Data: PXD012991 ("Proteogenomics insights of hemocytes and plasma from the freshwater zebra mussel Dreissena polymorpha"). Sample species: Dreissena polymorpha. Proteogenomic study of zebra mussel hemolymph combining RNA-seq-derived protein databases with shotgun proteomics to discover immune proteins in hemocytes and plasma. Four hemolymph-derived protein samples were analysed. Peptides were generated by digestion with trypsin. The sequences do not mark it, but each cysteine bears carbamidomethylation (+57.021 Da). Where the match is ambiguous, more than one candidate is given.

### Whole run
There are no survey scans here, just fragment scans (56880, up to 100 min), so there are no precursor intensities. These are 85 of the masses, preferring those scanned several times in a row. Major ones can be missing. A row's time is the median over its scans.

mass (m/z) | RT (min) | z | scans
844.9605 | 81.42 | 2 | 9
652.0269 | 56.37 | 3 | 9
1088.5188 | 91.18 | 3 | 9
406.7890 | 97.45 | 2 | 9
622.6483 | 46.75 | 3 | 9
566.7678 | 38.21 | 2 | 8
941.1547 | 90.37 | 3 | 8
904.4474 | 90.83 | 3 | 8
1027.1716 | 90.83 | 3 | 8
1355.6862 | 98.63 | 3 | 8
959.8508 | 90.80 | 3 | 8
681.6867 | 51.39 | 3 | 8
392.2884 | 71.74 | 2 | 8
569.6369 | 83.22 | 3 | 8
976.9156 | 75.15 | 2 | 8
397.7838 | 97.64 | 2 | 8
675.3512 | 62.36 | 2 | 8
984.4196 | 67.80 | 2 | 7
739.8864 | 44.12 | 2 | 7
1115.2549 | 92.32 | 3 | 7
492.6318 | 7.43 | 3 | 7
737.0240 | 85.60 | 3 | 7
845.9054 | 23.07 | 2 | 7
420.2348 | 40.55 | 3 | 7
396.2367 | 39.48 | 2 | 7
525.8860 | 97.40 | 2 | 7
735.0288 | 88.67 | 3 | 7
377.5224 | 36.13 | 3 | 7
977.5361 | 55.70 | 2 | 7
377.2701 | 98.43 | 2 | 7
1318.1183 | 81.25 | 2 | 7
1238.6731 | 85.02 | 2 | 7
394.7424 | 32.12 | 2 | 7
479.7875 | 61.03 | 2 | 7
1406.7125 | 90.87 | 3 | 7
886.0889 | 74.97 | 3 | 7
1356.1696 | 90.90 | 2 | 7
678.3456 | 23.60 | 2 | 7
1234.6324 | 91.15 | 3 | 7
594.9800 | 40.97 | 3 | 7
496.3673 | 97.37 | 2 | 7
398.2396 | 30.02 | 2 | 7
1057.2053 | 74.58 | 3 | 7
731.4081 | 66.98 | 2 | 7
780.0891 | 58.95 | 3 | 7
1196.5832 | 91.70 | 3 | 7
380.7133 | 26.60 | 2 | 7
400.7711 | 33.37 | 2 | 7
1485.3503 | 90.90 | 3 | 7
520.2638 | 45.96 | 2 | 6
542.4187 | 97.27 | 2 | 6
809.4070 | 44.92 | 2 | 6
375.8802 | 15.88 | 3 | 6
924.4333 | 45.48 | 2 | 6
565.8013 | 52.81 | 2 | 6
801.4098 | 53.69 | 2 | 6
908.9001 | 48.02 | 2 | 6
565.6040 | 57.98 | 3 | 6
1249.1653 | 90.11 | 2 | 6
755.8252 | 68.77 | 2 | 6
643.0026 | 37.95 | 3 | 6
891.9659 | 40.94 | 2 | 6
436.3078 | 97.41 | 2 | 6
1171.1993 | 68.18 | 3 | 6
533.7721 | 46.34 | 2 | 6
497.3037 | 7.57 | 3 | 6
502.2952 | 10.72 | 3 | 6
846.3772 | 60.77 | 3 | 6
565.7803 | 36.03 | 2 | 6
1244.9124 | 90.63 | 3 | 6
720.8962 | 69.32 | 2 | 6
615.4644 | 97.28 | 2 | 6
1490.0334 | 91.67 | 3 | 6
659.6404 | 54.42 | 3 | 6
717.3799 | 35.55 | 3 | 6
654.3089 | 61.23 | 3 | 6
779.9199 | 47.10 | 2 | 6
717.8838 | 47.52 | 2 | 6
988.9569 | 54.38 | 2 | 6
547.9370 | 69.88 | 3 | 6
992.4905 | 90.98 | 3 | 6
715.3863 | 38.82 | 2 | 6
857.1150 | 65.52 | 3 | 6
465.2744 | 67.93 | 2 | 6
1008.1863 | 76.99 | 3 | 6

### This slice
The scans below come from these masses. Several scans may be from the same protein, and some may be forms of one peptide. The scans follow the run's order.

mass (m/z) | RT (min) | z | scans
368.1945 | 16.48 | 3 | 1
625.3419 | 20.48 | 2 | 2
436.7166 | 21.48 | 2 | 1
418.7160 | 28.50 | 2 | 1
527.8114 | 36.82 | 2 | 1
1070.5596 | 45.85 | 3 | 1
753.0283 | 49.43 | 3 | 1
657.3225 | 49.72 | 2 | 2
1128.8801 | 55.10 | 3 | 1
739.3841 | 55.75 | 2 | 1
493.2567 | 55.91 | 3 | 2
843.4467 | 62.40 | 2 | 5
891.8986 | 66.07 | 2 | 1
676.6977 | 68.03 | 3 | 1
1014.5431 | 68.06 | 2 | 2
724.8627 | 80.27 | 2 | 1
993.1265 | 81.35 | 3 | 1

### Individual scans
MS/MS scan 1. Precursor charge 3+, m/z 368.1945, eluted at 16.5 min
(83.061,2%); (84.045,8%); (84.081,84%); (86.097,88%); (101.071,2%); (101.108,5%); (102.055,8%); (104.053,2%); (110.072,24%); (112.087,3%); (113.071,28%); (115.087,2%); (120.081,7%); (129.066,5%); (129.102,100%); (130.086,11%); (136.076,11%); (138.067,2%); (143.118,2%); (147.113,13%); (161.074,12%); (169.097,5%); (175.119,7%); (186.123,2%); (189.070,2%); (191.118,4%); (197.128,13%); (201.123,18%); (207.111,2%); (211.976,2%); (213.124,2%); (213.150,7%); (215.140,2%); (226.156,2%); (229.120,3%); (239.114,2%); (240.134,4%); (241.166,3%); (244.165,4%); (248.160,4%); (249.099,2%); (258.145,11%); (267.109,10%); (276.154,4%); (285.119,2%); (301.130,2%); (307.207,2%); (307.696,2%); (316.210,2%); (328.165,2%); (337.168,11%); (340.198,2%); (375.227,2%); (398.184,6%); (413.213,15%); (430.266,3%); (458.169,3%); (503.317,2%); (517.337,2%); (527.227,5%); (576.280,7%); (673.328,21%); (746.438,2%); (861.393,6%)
Peaks accounted for: {"y1 +K": 147.113, "y2 +E": 276.154, "y3 +H": 413.213, "y3^2": 207.111, "y4 +Y": 576.280, "y5 +P": 673.328, "y5^2": 337.168, "y7 +GM": 861.393, "y1-H2O": 129.102, "y1-NH3": 130.086, "y2-H2O": 258.145, "y5-H2O^2": 328.165, "int PYH": 398.184, "int PYHE": 527.227, "immonium E-H2O": 84.045, "immonium K-NH3": 84.081, "immonium L/I": 86.097, "immonium K": 101.108, "immonium E": 102.055, "immonium M": 104.053, "immonium H": 110.072, "immonium Y": 136.076}
Sequences that fit:
- IKGMPYHEK | 0.99
Source protein: PDZ and LIM domain protein Zasp (DPMN_030917, A0A9D4RIS3)

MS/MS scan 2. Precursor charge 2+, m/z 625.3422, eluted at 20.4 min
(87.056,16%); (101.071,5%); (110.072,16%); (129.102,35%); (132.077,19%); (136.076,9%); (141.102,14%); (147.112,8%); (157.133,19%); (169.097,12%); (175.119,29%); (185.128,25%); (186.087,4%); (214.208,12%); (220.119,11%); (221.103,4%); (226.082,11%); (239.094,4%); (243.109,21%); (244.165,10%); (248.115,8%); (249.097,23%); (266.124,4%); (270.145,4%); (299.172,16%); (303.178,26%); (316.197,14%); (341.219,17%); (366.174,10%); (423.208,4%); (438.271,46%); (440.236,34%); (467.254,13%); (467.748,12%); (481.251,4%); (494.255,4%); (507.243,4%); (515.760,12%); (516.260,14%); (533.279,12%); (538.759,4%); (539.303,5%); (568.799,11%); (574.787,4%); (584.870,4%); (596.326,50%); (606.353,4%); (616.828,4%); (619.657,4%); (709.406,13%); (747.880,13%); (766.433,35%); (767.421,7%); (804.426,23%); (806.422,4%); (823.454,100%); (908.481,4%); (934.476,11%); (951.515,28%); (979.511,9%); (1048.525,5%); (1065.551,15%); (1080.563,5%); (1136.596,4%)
Peaks accounted for: {"y1 +K": 147.112, "y2 +P": 244.165, "y3 +P": 341.219, "y4 +P": 438.271, "y6 +PA": 606.353, "y9 +TSN": 908.481, "y10 +A": 979.511, "y11 +T": 1080.563, "b2 +AP": 169.097, "b3 +T": 270.145, "y1-H2O": 129.102, "y10-H2O^2": 481.251, "a2": 141.102, "immonium N": 87.056}
Sequences that fit:
- APTATSNPAPPPK isolated at M+1 | 0.75
Source protein: PDZ and LIM domain protein Zasp (DPMN_030917, A0A9D4RIS3), if the peptide is right

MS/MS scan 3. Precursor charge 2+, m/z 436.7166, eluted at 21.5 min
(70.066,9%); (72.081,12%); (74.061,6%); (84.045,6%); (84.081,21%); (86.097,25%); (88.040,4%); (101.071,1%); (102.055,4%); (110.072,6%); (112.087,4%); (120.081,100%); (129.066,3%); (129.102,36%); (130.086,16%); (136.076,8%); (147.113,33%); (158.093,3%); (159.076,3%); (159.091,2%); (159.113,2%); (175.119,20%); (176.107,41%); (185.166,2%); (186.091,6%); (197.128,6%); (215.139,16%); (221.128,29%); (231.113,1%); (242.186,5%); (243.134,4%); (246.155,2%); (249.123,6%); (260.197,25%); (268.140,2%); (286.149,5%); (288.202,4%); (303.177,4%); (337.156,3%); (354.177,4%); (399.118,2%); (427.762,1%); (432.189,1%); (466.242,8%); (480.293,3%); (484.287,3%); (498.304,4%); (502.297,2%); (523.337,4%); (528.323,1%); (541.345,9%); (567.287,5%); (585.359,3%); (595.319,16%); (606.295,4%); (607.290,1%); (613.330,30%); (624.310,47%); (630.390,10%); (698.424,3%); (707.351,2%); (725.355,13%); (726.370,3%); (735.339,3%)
Peaks accounted for: {"y1 +R": 175.119, "y2 +Q": 303.177, "y3 +Y": 466.242, "y4 +T": 567.287, "y5 +G": 624.310, "y6 +T": 725.355, "b2 +FT": 249.123, "y1-NH3": 158.093, "y2-NH3": 286.149, "y5-H2O": 606.295, "y5-NH3": 607.290, "y6-H2O": 707.351, "y6-H2O^2": 354.177, "b2-H2O": 231.113, "a2": 221.128, "immonium T": 74.061, "immonium Q-NH3": 84.045, "immonium Q": 101.071, "immonium R-NH3": 112.087, "immonium F": 120.081, "immonium Y": 136.076}
Sequences that fit:
- FTGTYQR | 0.99
Source protein: PDZ and LIM domain protein Zasp (DPMN_030917, A0A9D4RIS3)

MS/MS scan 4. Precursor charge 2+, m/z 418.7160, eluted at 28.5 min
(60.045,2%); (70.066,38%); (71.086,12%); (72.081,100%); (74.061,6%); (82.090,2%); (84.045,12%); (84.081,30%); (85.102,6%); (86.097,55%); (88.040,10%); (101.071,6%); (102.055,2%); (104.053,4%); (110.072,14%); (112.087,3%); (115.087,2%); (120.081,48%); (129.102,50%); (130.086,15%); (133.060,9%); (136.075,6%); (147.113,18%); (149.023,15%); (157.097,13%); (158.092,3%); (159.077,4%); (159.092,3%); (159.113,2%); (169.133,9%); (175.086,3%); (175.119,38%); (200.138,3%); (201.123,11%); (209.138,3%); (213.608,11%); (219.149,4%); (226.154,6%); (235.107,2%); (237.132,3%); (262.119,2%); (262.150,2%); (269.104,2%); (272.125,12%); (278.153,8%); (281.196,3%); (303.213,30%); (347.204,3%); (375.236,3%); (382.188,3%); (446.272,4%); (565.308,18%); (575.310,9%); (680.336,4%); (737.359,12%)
Peaks accounted for: {"y1 +R": 175.119, "y3 +TA": 347.204, "y5 +FA": 565.308, "y6 +D": 680.336, "y7 +G": 737.359, "b2 +VG": 157.097, "b3 +D": 272.125, "y1-NH3": 158.092, "a2": 129.102, "immonium V": 72.081, "immonium T": 74.061, "immonium D": 88.040, "immonium R-NH3": 112.087, "immonium F": 120.081}
Sequences that fit:
- VGDFATAR | 0.70
Source protein: non-specific serine/threonine protein kinase (DPMN_140711, A0A9D4JHM8), if the peptide is right

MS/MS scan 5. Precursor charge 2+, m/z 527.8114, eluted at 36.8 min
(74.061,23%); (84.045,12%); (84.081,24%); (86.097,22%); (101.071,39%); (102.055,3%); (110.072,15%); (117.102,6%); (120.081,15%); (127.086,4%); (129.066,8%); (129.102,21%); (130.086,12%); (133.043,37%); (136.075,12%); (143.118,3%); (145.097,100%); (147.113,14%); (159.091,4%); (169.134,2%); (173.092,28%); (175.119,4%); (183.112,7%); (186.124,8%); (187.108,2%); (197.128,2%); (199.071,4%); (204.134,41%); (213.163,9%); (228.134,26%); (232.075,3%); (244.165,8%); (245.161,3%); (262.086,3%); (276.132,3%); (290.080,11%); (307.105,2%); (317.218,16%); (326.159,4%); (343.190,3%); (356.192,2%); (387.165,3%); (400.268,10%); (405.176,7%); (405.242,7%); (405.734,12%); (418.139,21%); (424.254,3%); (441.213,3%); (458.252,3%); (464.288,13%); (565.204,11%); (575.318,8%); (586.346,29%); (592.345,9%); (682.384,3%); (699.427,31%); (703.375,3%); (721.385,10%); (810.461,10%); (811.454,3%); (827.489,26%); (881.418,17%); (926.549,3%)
Peaks accounted for: {"y1 +K": 147.113, "y2 +P": 244.165, "y3 +R": 400.268, "y4 +W": 586.346, "y5 +I": 699.427, "y6 +Q": 827.489, "y7 +V": 926.549, "b2 +GA": 129.066, "b3 +V": 228.134, "b4 +Q": 356.192, "b7 +IWR": 811.454, "y1-H2O": 129.102, "y1-NH3": 130.086, "y6-NH3": 810.461, "y6-NH3^2": 405.734, "a2": 101.071, "immonium Q-NH3": 84.045, "immonium K-NH3": 84.081, "immonium L/I": 86.097, "immonium W": 159.091}
Sequences that fit:
- GAVQIWRPK | 0.99
Source protein: PDZ and LIM domain protein Zasp (DPMN_030917, A0A9D4RIS3)
Probable co-eluting peptide: TACEQFLGK, 2+, precursor 527.25. Ions: b2 173.092, y2 204.134, y3 317.218, y4 464.288, y5 592.345, y6 721.385, y7 881.418

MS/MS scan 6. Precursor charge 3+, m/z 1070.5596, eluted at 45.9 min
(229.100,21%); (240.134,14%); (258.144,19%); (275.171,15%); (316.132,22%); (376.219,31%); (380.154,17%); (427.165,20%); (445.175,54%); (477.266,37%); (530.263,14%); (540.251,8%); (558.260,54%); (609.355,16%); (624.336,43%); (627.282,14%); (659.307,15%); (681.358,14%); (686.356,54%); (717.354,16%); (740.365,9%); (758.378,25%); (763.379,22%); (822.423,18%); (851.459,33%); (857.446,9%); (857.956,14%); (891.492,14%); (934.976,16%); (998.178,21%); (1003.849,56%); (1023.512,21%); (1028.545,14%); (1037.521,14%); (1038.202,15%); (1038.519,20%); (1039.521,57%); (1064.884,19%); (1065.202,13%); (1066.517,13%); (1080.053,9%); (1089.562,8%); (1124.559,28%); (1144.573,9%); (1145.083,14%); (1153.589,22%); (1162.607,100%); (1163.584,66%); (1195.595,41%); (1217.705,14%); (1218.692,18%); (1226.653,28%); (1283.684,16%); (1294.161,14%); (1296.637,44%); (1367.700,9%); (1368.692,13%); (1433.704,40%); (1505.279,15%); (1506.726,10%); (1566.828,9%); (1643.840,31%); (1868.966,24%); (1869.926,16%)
Peaks accounted for: {"y2 +QK": 275.171, "y3 +T": 376.219, "y4 +T": 477.266, "y5 +F": 624.336, "y7 +QV": 851.459, "y9 +GD": 1023.512, "y10 +T": 1124.559, "y11 +A": 1195.595, "y12 +T": 1296.637, "y13 +H": 1433.704, "y13^2": 717.354, "y15 +PI": 1643.840, "y15^2": 822.423, "y17 +PQ": 1868.966, "y17^2": 934.976, "y21^2": 1162.607, "y22^2 +K": 1226.653, "y27^2": 1505.279, "y27^3": 1003.849, "b7": 758.378, "b14": 1566.828, "y2-NH3": 258.144, "y21-H2O^2": 1153.589, "b6-H2O": 627.282, "b7-H2O": 740.365, "precursor-NH3^3": 1064.884, "int PM": 229.100, "int PMS": 316.132, "int PMSE": 445.175, "int PMSEL": 558.260, "int PTEKPQ": 681.358, "int PMSELK": 686.356}
Sequences that fit:
- VTPMSELKPTEKPQPIHTATGDQVFTTQK | 0.98
Source protein: PDZ and LIM domain protein Zasp (DPMN_030917, A0A9D4RIS3)

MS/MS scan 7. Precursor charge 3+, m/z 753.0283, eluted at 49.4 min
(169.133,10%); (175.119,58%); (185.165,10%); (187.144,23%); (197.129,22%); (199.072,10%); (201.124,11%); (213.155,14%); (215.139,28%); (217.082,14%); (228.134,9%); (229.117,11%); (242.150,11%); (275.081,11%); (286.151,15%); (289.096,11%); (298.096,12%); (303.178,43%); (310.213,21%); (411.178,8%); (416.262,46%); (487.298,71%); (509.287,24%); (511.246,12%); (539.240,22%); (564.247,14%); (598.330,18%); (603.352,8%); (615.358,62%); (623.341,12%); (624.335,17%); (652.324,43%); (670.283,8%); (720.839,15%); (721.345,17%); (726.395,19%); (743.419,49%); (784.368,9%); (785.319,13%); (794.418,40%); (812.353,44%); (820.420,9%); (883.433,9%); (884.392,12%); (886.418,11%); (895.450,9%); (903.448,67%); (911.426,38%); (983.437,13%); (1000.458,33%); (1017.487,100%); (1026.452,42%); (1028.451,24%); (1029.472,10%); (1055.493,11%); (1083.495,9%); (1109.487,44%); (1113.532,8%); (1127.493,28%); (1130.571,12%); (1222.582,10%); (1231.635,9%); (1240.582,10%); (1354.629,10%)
Peaks accounted for: {"y1 +R": 175.119, "y2 +Q": 303.178, "y3 +L": 416.262, "y4 +A": 487.298, "y5 +Q": 615.358, "y6 +Q": 743.419, "y7 +C": 903.448, "y8 +N": 1017.487, "y9 +L": 1130.571, "b3 +AAV": 242.150, "b5 +CH": 539.240, "b6 +L": 652.324, "b7 +C": 812.353, "b8 +V": 911.426, "b9 +D": 1026.452, "b10 +T": 1127.493, "b10^2": 564.247, "b11 +L": 1240.582, "b12 +N": 1354.629, "y2-NH3": 286.151, "y5-NH3": 598.330, "y6-NH3": 726.395, "y7-NH3": 886.418, "y8-NH3": 1000.458, "b10-H2O": 1109.487, "b11-H2O": 1222.582, "a5": 511.246, "a8": 883.433, "int TL-CO": 187.144, "int TL-H2O": 197.129, "int DT-H2O": 199.072, "int TL": 215.139, "int DT": 217.082, "int LN": 228.134, "int NC": 275.081, "int CQ": 289.096, "int CH": 298.096, "int CHL": 411.178}
Sequences that fit:
- AAVCHLCVDTLNCQQALQR | 0.99
Source protein: Alpha-soluble NSF attachment protein (DPMN_101682, A0A9D4R8J9)

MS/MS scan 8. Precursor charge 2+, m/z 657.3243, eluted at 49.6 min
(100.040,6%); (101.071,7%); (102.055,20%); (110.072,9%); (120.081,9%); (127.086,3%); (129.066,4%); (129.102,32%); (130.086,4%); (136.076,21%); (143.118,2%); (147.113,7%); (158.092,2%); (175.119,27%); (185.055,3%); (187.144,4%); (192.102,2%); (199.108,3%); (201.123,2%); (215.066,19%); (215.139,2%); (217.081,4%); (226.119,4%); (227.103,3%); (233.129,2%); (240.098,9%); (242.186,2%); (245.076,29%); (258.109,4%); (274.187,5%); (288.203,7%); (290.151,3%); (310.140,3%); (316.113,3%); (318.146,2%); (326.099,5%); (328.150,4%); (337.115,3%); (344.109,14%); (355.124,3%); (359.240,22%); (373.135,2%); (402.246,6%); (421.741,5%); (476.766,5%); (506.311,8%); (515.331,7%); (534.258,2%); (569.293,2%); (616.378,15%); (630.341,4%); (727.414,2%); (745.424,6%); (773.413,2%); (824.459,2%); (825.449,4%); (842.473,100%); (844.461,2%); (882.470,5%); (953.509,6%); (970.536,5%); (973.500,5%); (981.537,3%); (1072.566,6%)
Peaks accounted for: {"y1 +R": 175.119, "y2 +V": 274.187, "y3 +Q": 402.246, "y4 +L": 515.331, "y5 +T": 616.378, "y6 +E": 745.424, "y7 +P": 842.473, "y7^2": 421.741, "y8 +Q": 970.536, "b1 +[+42.0106]-G": 100.040, "b2 +D": 215.066, "b3 +E": 344.109, "y1-NH3": 158.092, "y6-H2O": 727.414, "y7-H2O": 824.459, "y7-NH3": 825.449, "y8-NH3": 953.509, "y8-H2O^2": 476.766, "b3-H2O": 326.099, "a3": 316.113, "int TL-CO": 187.144, "int PE-CO": 199.108, "int TL": 215.139, "int DE-CO": 217.081, "int QP": 226.119, "int PE": 227.103, "int EQ-H2O": 240.098, "int DE": 245.076, "int EQ": 258.109, "int PET-H2O": 310.140, "int PET": 328.150, "int DEQ-H2O": 355.124, "int DEQ": 373.135, "int PETLQ": 569.293, "immonium Q": 101.071, "immonium E": 102.055}
Sequences that fit:
- [+42.0106]-GDEQPETLQVR | 0.90
Source protein: PDZ and LIM domain protein Zasp (DPMN_030917, A0A9D4RIS3)

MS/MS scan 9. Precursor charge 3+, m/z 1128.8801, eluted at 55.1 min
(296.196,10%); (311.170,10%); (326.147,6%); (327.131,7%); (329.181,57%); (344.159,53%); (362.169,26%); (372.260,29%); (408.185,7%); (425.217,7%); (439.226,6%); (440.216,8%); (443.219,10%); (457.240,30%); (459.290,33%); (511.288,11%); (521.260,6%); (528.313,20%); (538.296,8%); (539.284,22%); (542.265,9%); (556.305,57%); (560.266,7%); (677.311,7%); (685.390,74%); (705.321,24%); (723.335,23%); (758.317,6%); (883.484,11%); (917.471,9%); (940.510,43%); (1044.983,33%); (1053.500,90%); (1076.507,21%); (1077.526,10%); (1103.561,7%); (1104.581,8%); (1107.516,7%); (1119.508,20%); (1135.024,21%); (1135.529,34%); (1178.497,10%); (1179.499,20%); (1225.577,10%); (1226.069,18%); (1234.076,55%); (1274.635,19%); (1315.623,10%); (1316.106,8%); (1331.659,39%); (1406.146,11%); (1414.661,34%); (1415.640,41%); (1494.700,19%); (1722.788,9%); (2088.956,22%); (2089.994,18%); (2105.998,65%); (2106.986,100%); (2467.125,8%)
Peaks accounted for: {"y3 +PKK": 372.260, "y4 +S": 459.290, "y6 +PE": 685.390, "y8 +PT": 883.484, "y9 +G": 940.510, "y10 +Y": 1103.561, "y12 +GN": 1274.635, "y13 +G": 1331.659, "y14 +Y": 1494.700, "y16 +NN": 1722.788, "y20": 2105.998, "y20^2": 1053.500, "y21^2 +Y": 1135.024, "y23 +PT": 2467.125, "y23^2": 1234.076, "y24^2 +Y": 1315.623, "y26^2 +PT": 1414.661, "b3 +VQT": 329.181, "b4 +N": 443.219, "b5 +L": 556.305, "b8 +PTY": 917.471, "y20-NH3": 2088.956, "y20-NH3^2": 1044.983, "y23-NH3^2": 1225.577, "y26-NH3^2": 1406.146, "b3-H2O": 311.170, "b4-H2O": 425.217, "b5-H2O": 538.296, "b5-NH3": 539.284, "a5": 528.313, "int PTY-H2O": 344.159, "int PTY": 362.169, "int QTNL": 457.240, "int PTYPT": 560.266, "int PTYPTY": 723.335, "y21^2 isotope": 1135.529, "y23-NH3^2 isotope": 1226.069, "y20 isotope": 2106.986}
Sequences that fit:
- VQTNLPTYPTYPGTQNNYGGNYGPTPESPKK isolated at M+1 | 0.99
Source protein: PDZ and LIM domain protein Zasp (DPMN_030917, A0A9D4RIS3)

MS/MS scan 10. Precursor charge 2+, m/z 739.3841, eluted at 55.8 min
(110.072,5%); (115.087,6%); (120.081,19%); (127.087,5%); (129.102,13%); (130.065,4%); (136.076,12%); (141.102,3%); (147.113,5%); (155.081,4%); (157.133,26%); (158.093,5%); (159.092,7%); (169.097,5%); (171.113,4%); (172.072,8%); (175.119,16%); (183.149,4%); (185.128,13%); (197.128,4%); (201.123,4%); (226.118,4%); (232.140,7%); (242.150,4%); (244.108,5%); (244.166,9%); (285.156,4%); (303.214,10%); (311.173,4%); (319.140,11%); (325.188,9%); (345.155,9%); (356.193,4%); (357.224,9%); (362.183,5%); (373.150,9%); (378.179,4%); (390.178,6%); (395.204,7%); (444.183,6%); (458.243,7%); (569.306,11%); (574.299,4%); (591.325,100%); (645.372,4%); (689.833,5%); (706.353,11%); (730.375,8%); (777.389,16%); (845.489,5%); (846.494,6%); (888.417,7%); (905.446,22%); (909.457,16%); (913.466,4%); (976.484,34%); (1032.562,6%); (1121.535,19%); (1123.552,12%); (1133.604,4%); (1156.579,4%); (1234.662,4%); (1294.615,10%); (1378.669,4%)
Peaks accounted for: {"y1 +R": 175.119, "y8": 909.457, "y10 +PD": 1121.535, "b2 +LS": 201.123, "b3 +R": 357.224, "b5 +PD": 569.306, "b9": 913.466, "b11 +WG": 1156.579, "y1-NH3": 158.093, "y3-NH3": 362.183, "precursor-H2O^2": 730.375, "immonium F": 120.081, "immonium W": 159.092}
Sequences that fit:
- LSRPDSGLSWGFR | 0.99
Source protein: PDZ and LIM domain protein Zasp (DPMN_030917, A0A9D4RIS3)

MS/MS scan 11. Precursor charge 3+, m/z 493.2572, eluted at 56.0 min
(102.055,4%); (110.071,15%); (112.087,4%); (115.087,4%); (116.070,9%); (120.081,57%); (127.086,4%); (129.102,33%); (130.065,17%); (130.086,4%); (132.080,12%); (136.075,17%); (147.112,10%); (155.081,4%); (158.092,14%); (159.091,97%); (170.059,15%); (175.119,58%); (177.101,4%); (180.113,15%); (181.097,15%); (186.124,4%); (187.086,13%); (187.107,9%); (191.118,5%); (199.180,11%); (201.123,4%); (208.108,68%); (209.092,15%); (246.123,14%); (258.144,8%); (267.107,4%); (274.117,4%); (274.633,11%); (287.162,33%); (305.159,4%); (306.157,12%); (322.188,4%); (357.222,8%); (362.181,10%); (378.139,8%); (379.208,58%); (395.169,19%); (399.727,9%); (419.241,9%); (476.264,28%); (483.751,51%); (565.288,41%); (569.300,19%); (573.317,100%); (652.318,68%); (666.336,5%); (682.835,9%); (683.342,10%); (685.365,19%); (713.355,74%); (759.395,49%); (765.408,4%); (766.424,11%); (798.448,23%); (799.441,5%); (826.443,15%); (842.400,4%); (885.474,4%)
The same neutral mass as scan 10, at another charge and at about the same time. Recurring here: scan 10's b2, b3, b5 and y1.
Peaks accounted for: {"y1 +R": 175.119, "y2 +F": 322.188, "y3 +G": 379.208, "y4 +W": 565.288, "y5 +S": 652.318, "y6 +L": 765.408, "y12^2": 682.835, "b2 +LS": 201.123, "b3 +R": 357.222, "b5 +PD": 569.300, "b7 +SG": 713.355, "b8 +L": 826.443, "y1-NH3": 158.092, "y2-NH3": 305.159, "y3-NH3": 362.181, "y4-NH3^2": 274.633, "a7": 685.365, "a8": 798.448, "int SW-CO": 246.123, "int SGL": 258.144, "int SW": 274.117, "immonium R-NH3": 112.087, "immonium F": 120.081, "immonium W": 159.091, "y12^2 isotope": 683.342}
Sequences that fit:
- LSRPDSGLSWGFR | 0.99
Source protein: PDZ and LIM domain protein Zasp (DPMN_030917, A0A9D4RIS3)

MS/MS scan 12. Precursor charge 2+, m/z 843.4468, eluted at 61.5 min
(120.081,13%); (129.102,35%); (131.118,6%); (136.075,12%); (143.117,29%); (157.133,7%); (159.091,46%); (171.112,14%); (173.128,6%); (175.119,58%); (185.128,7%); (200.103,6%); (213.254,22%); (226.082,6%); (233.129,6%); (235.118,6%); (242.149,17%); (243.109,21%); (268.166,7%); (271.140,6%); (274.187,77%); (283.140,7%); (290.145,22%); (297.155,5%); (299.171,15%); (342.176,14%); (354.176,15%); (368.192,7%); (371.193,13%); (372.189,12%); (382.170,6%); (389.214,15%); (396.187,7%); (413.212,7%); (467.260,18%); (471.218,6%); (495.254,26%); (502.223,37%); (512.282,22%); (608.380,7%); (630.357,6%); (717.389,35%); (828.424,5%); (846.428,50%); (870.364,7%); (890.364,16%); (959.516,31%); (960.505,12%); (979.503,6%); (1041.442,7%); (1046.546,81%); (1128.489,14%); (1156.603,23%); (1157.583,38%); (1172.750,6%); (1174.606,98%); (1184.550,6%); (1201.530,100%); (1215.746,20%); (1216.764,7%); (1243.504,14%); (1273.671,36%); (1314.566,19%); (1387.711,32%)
Peaks accounted for: {"y1 +R": 175.119, "y2 +V": 274.187, "y3 +D": 389.214, "y5 +LQ": 630.357, "y6 +S": 717.389, "y7 +E": 846.428, "y8 +I": 959.516, "y9 +S": 1046.546, "y10 +Q": 1174.606, "y11 +V": 1273.671, "y12 +N": 1387.711, "b2 +GL": 171.112, "b3 +Q": 299.171, "b4 +N": 413.212, "b5 +V": 512.282, "y3-NH3": 372.189, "y7-H2O": 828.424, "y10-H2O": 1156.603, "y10-NH3": 1157.583, "b4-NH3": 396.187, "b5-NH3": 495.254, "a2": 143.117, "int LQ": 242.149, "int QN": 243.109, "int QNV": 342.176}
Sequences that fit:
- GLQNVQSIESLQDVR | 0.99
Source protein: PDZ and LIM domain protein Zasp (DPMN_030917, A0A9D4RIS3)

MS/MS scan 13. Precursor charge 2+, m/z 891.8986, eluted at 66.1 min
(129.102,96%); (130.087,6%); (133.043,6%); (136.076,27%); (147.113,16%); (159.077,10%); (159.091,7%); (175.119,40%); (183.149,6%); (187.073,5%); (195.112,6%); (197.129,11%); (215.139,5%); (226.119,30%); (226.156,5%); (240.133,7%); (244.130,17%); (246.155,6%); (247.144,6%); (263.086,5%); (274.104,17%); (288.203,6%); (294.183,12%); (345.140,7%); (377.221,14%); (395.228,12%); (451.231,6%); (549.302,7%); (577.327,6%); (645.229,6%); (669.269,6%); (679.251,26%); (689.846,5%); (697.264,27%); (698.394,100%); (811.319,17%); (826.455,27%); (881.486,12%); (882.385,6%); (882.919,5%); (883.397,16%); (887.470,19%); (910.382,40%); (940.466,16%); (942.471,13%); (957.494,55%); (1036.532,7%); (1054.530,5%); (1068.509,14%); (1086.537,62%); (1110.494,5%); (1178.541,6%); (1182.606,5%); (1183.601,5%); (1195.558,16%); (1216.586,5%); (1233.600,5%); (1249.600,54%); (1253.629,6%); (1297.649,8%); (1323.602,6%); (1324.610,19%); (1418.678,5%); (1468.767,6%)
Peaks accounted for: -
Sequences that fit: no reliable match

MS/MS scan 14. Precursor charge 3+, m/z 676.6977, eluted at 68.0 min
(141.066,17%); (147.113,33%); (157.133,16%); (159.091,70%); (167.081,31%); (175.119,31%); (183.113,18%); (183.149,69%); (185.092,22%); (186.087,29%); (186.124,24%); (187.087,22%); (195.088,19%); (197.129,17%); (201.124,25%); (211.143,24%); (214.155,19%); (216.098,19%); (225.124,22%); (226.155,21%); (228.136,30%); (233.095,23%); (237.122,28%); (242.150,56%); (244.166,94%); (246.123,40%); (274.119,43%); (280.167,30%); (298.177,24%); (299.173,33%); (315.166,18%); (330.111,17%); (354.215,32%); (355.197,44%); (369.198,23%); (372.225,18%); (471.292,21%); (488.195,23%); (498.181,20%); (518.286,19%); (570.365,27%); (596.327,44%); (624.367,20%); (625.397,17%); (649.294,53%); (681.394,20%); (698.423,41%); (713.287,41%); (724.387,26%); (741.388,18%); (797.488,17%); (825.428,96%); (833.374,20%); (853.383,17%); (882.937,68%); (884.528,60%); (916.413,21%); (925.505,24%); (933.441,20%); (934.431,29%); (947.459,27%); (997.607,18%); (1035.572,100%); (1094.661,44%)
Peaks accounted for: {"y1 +K": 147.113, "y2 +P": 244.166, "y3 +Q": 372.225, "y4 +V": 471.292, "y5 +V": 570.365, "y6 +Q": 698.423, "y7 +V": 797.488, "y8 +S": 884.528, "y9 +L": 997.607, "y10 +P": 1094.661, "b2 +LQ": 242.150, "b3 +G": 299.173, "b8": 833.374, "b9 +T": 934.431, "y2-H2O": 226.155, "y3-H2O": 354.215, "y3-NH3": 355.197, "y6-NH3": 681.394, "b2-NH3": 225.124, "b9-H2O": 916.413, "a2": 214.155, "int GGT": 216.098, "int PLS-H2O": 280.167, "int PLS": 298.177, "int SVQ": 315.166}
Sequences that fit:
- LQGGTDFNTPLSVQVVQPK | 0.99
Source protein: PDZ and LIM domain protein Zasp (DPMN_030917, A0A9D4RIS3)

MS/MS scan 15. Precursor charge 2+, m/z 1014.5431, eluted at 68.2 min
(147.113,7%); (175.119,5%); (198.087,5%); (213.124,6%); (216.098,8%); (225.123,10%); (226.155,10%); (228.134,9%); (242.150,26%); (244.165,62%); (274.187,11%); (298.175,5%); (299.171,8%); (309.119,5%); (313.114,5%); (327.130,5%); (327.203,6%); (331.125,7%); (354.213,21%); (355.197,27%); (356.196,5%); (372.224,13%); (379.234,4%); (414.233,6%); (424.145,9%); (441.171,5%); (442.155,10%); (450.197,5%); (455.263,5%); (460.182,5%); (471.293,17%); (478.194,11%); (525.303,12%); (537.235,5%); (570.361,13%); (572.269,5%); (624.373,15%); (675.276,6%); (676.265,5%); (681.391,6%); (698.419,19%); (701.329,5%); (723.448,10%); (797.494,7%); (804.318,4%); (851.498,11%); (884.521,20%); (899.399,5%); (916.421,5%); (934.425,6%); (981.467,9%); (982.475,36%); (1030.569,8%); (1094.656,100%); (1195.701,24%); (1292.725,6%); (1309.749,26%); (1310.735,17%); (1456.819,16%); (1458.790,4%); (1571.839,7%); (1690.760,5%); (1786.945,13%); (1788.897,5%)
Same neutral mass as scan 14, at another charge and at about the same time. Shared peaks include scan 14's y2, y3, y4, y5, y6, y7, y8 and y10.
Peaks accounted for: {"y1 +K": 147.113, "y2 +P": 244.165, "y3 +Q": 372.224, "y4 +V": 471.293, "y5 +V": 570.361, "y6 +Q": 698.419, "y7 +V": 797.494, "y8 +S": 884.521, "y10 +PL": 1094.656, "y11 +T": 1195.701, "y12 +N": 1309.749, "y13 +F": 1456.819, "y14 +D": 1571.839, "y17 +GGT": 1786.945, "b2 +LQ": 242.150, "b3 +G": 299.171, "b4 +G": 356.196, "b6 +TD": 572.269, "b9 +FNT": 934.425, "y2-H2O": 226.155, "y3-H2O": 354.213, "y3-NH3": 355.197, "y6-NH3": 681.391, "y12-NH3": 1292.725, "b2-NH3": 225.123, "b7-H2O": 701.329, "b9-H2O": 916.421, "int NT-H2O": 198.087, "int NT": 216.098, "int VQ": 228.134, "int PLS": 298.175, "int VQV": 327.203, "int GGTD": 331.125, "int SVQV": 414.233, "int QVVQ": 455.263, "int TDFN": 478.194, "int PLSVQ": 525.303, "int PLSVQV": 624.373}
Sequences that fit:
- LQGGTDFNTPLSVQVVQPK | 0.99
Source protein: PDZ and LIM domain protein Zasp (DPMN_030917, A0A9D4RIS3)

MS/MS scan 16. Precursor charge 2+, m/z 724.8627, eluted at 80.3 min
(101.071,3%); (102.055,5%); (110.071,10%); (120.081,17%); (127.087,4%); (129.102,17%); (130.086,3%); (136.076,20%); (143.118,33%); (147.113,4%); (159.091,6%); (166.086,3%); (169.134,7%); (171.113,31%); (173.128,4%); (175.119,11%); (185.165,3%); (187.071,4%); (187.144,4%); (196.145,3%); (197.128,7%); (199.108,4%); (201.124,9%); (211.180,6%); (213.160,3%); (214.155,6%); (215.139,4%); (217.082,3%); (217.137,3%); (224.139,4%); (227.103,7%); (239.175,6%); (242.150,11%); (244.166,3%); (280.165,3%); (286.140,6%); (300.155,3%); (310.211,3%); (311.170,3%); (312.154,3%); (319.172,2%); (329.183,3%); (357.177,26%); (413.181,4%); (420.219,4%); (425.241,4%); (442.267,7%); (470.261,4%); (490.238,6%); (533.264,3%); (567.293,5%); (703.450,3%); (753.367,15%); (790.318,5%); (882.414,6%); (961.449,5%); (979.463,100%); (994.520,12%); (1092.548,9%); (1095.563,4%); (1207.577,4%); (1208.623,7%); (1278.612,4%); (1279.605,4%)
Peaks accounted for: {"y1 +R": 175.119, "y3 +GS": 319.172, "y4 +T": 420.219, "y5 +F": 567.293, "y6 +W": 753.367, "y7 +E": 882.414, "y8 +P": 979.463, "y8^2": 490.238, "y9 +I": 1092.548, "y10 +D": 1207.577, "y11 +A": 1278.612, "b2 +GI": 171.113, "b3 +A": 242.150, "b4 +D": 357.177, "b5 +I": 470.261, "y8-H2O": 961.449, "b3-H2O": 224.139, "a2": 143.118, "a3": 214.155, "a4": 329.183, "a5": 442.267, "int AD": 187.071, "int PE-CO": 199.108, "int PE": 227.103, "int IAD": 300.155, "int PEW": 413.181, "immonium E": 102.055, "immonium F": 120.081, "immonium W": 159.091, "y11 isotope": 1279.605}
Sequences that fit:
- GIADIPEWFTGSR | 0.99
Source protein: Acetoacetyl-CoA synthetase (DPMN_009070, A0A9D4MYX9)

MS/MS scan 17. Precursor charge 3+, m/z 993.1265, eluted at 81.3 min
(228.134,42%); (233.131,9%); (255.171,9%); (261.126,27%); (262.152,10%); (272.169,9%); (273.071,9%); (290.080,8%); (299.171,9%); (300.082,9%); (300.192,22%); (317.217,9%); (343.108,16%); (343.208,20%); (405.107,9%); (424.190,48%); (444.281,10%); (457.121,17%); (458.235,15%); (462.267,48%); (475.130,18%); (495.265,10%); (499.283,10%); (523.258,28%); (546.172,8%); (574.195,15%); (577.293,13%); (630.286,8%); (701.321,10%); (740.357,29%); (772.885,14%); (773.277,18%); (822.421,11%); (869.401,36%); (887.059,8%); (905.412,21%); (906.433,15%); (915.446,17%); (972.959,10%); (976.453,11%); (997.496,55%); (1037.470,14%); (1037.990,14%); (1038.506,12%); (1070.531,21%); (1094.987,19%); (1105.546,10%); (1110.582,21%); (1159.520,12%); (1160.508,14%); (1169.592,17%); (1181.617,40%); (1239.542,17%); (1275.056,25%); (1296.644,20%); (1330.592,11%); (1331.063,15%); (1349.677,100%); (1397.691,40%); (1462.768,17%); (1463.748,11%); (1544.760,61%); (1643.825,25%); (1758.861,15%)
Peaks accounted for: {"y2 +SR": 262.152, "y4 +SI": 462.267, "y5 +D": 577.293, "y6 +Y": 740.357, "y7 +E": 869.401, "y8 +K": 997.496, "y9 +I": 1110.582, "y10 +A": 1181.617, "y11 +D": 1296.644, "y12 +T": 1397.691, "y13 +F": 1544.760, "y13^2": 772.885, "y14 +V": 1643.825, "y14^2": 822.421, "y15 +D": 1758.861, "y16^2 +A": 915.446, "y17^2 +D": 972.959, "y19^2 +DE": 1094.987, "y20^2 +E": 1159.520, "y21^2 +C": 1239.542, "y22^2 +A": 1275.056, "b3 +SLV": 300.192, "b5 +QA": 499.283, "y16-H2O^2": 906.433, "int VQ": 228.134, "int CE": 290.080, "int VQA": 299.171, "int CED": 405.107}
Sequences that fit:
- SLVQACEDEDADVFTDAIKEYDSISR isolated at M+1 | 0.99
Source protein: Alpha-soluble NSF attachment protein (DPMN_101682, A0A9D4R8J9)

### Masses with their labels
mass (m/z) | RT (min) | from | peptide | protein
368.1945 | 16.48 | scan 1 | IKGMPYHEK | PDZ and LIM domain protein Zasp (A0A9D4RIS3)
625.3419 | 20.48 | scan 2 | APTATSNPAPPPK isolated at M+1 (uncertain) | PDZ and LIM domain protein Zasp (A0A9D4RIS3), if the peptide is right
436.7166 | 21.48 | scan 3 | FTGTYQR | PDZ and LIM domain protein Zasp (A0A9D4RIS3)
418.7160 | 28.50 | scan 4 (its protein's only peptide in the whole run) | VGDFATAR (uncertain) | non-specific serine/threonine protein kinase (A0A9D4JHM8), if the peptide is right (rests on one peptide)
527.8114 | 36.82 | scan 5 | GAVQIWRPK | PDZ and LIM domain protein Zasp (A0A9D4RIS3)
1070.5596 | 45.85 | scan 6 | VTPMSELKPTEKPQPIHTATGDQVFTTQK | PDZ and LIM domain protein Zasp (A0A9D4RIS3)
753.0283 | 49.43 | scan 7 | AAVCHLCVDTLNCQQALQR | Alpha-soluble NSF attachment protein (A0A9D4R8J9)
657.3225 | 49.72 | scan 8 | [+42.0106]-GDEQPETLQVR | PDZ and LIM domain protein Zasp (A0A9D4RIS3)
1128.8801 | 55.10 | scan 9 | VQTNLPTYPTYPGTQNNYGGNYGPTPESPKK isolated at M+1 | PDZ and LIM domain protein Zasp (A0A9D4RIS3)
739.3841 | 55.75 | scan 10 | LSRPDSGLSWGFR | PDZ and LIM domain protein Zasp (A0A9D4RIS3)
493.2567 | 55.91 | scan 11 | LSRPDSGLSWGFR | PDZ and LIM domain protein Zasp (A0A9D4RIS3)
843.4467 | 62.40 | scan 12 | GLQNVQSIESLQDVR | PDZ and LIM domain protein Zasp (A0A9D4RIS3)
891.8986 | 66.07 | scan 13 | unknown | -
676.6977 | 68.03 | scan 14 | LQGGTDFNTPLSVQVVQPK | PDZ and LIM domain protein Zasp (A0A9D4RIS3)
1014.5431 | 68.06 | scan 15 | LQGGTDFNTPLSVQVVQPK | PDZ and LIM domain protein Zasp (A0A9D4RIS3)
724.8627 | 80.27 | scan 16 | GIADIPEWFTGSR | Acetoacetyl-CoA synthetase (A0A9D4MYX9)
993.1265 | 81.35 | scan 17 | SLVQACEDEDADVFTDAIKEYDSISR isolated at M+1 | Alpha-soluble NSF attachment protein (A0A9D4R8J9)

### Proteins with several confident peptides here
- Scans 1, 3, 5, 6, 8, 9, 10, 11, 12, 14 and 15: 9 peptides of PDZ and LIM domain protein Zasp (DPMN_030917, A0A9D4RIS3). These scans cover residues 2-44, 92-129, 161-191, 242-248, 293-307 and 370-378 of its 427 residues. Scan 2 may belong here too.
- Scans 7 and 17: 2 peptides of Alpha-soluble NSF attachment protein (DPMN_101682, A0A9D4R8J9). These scans cover residues 207-225 and 244-269 of its 291 residues.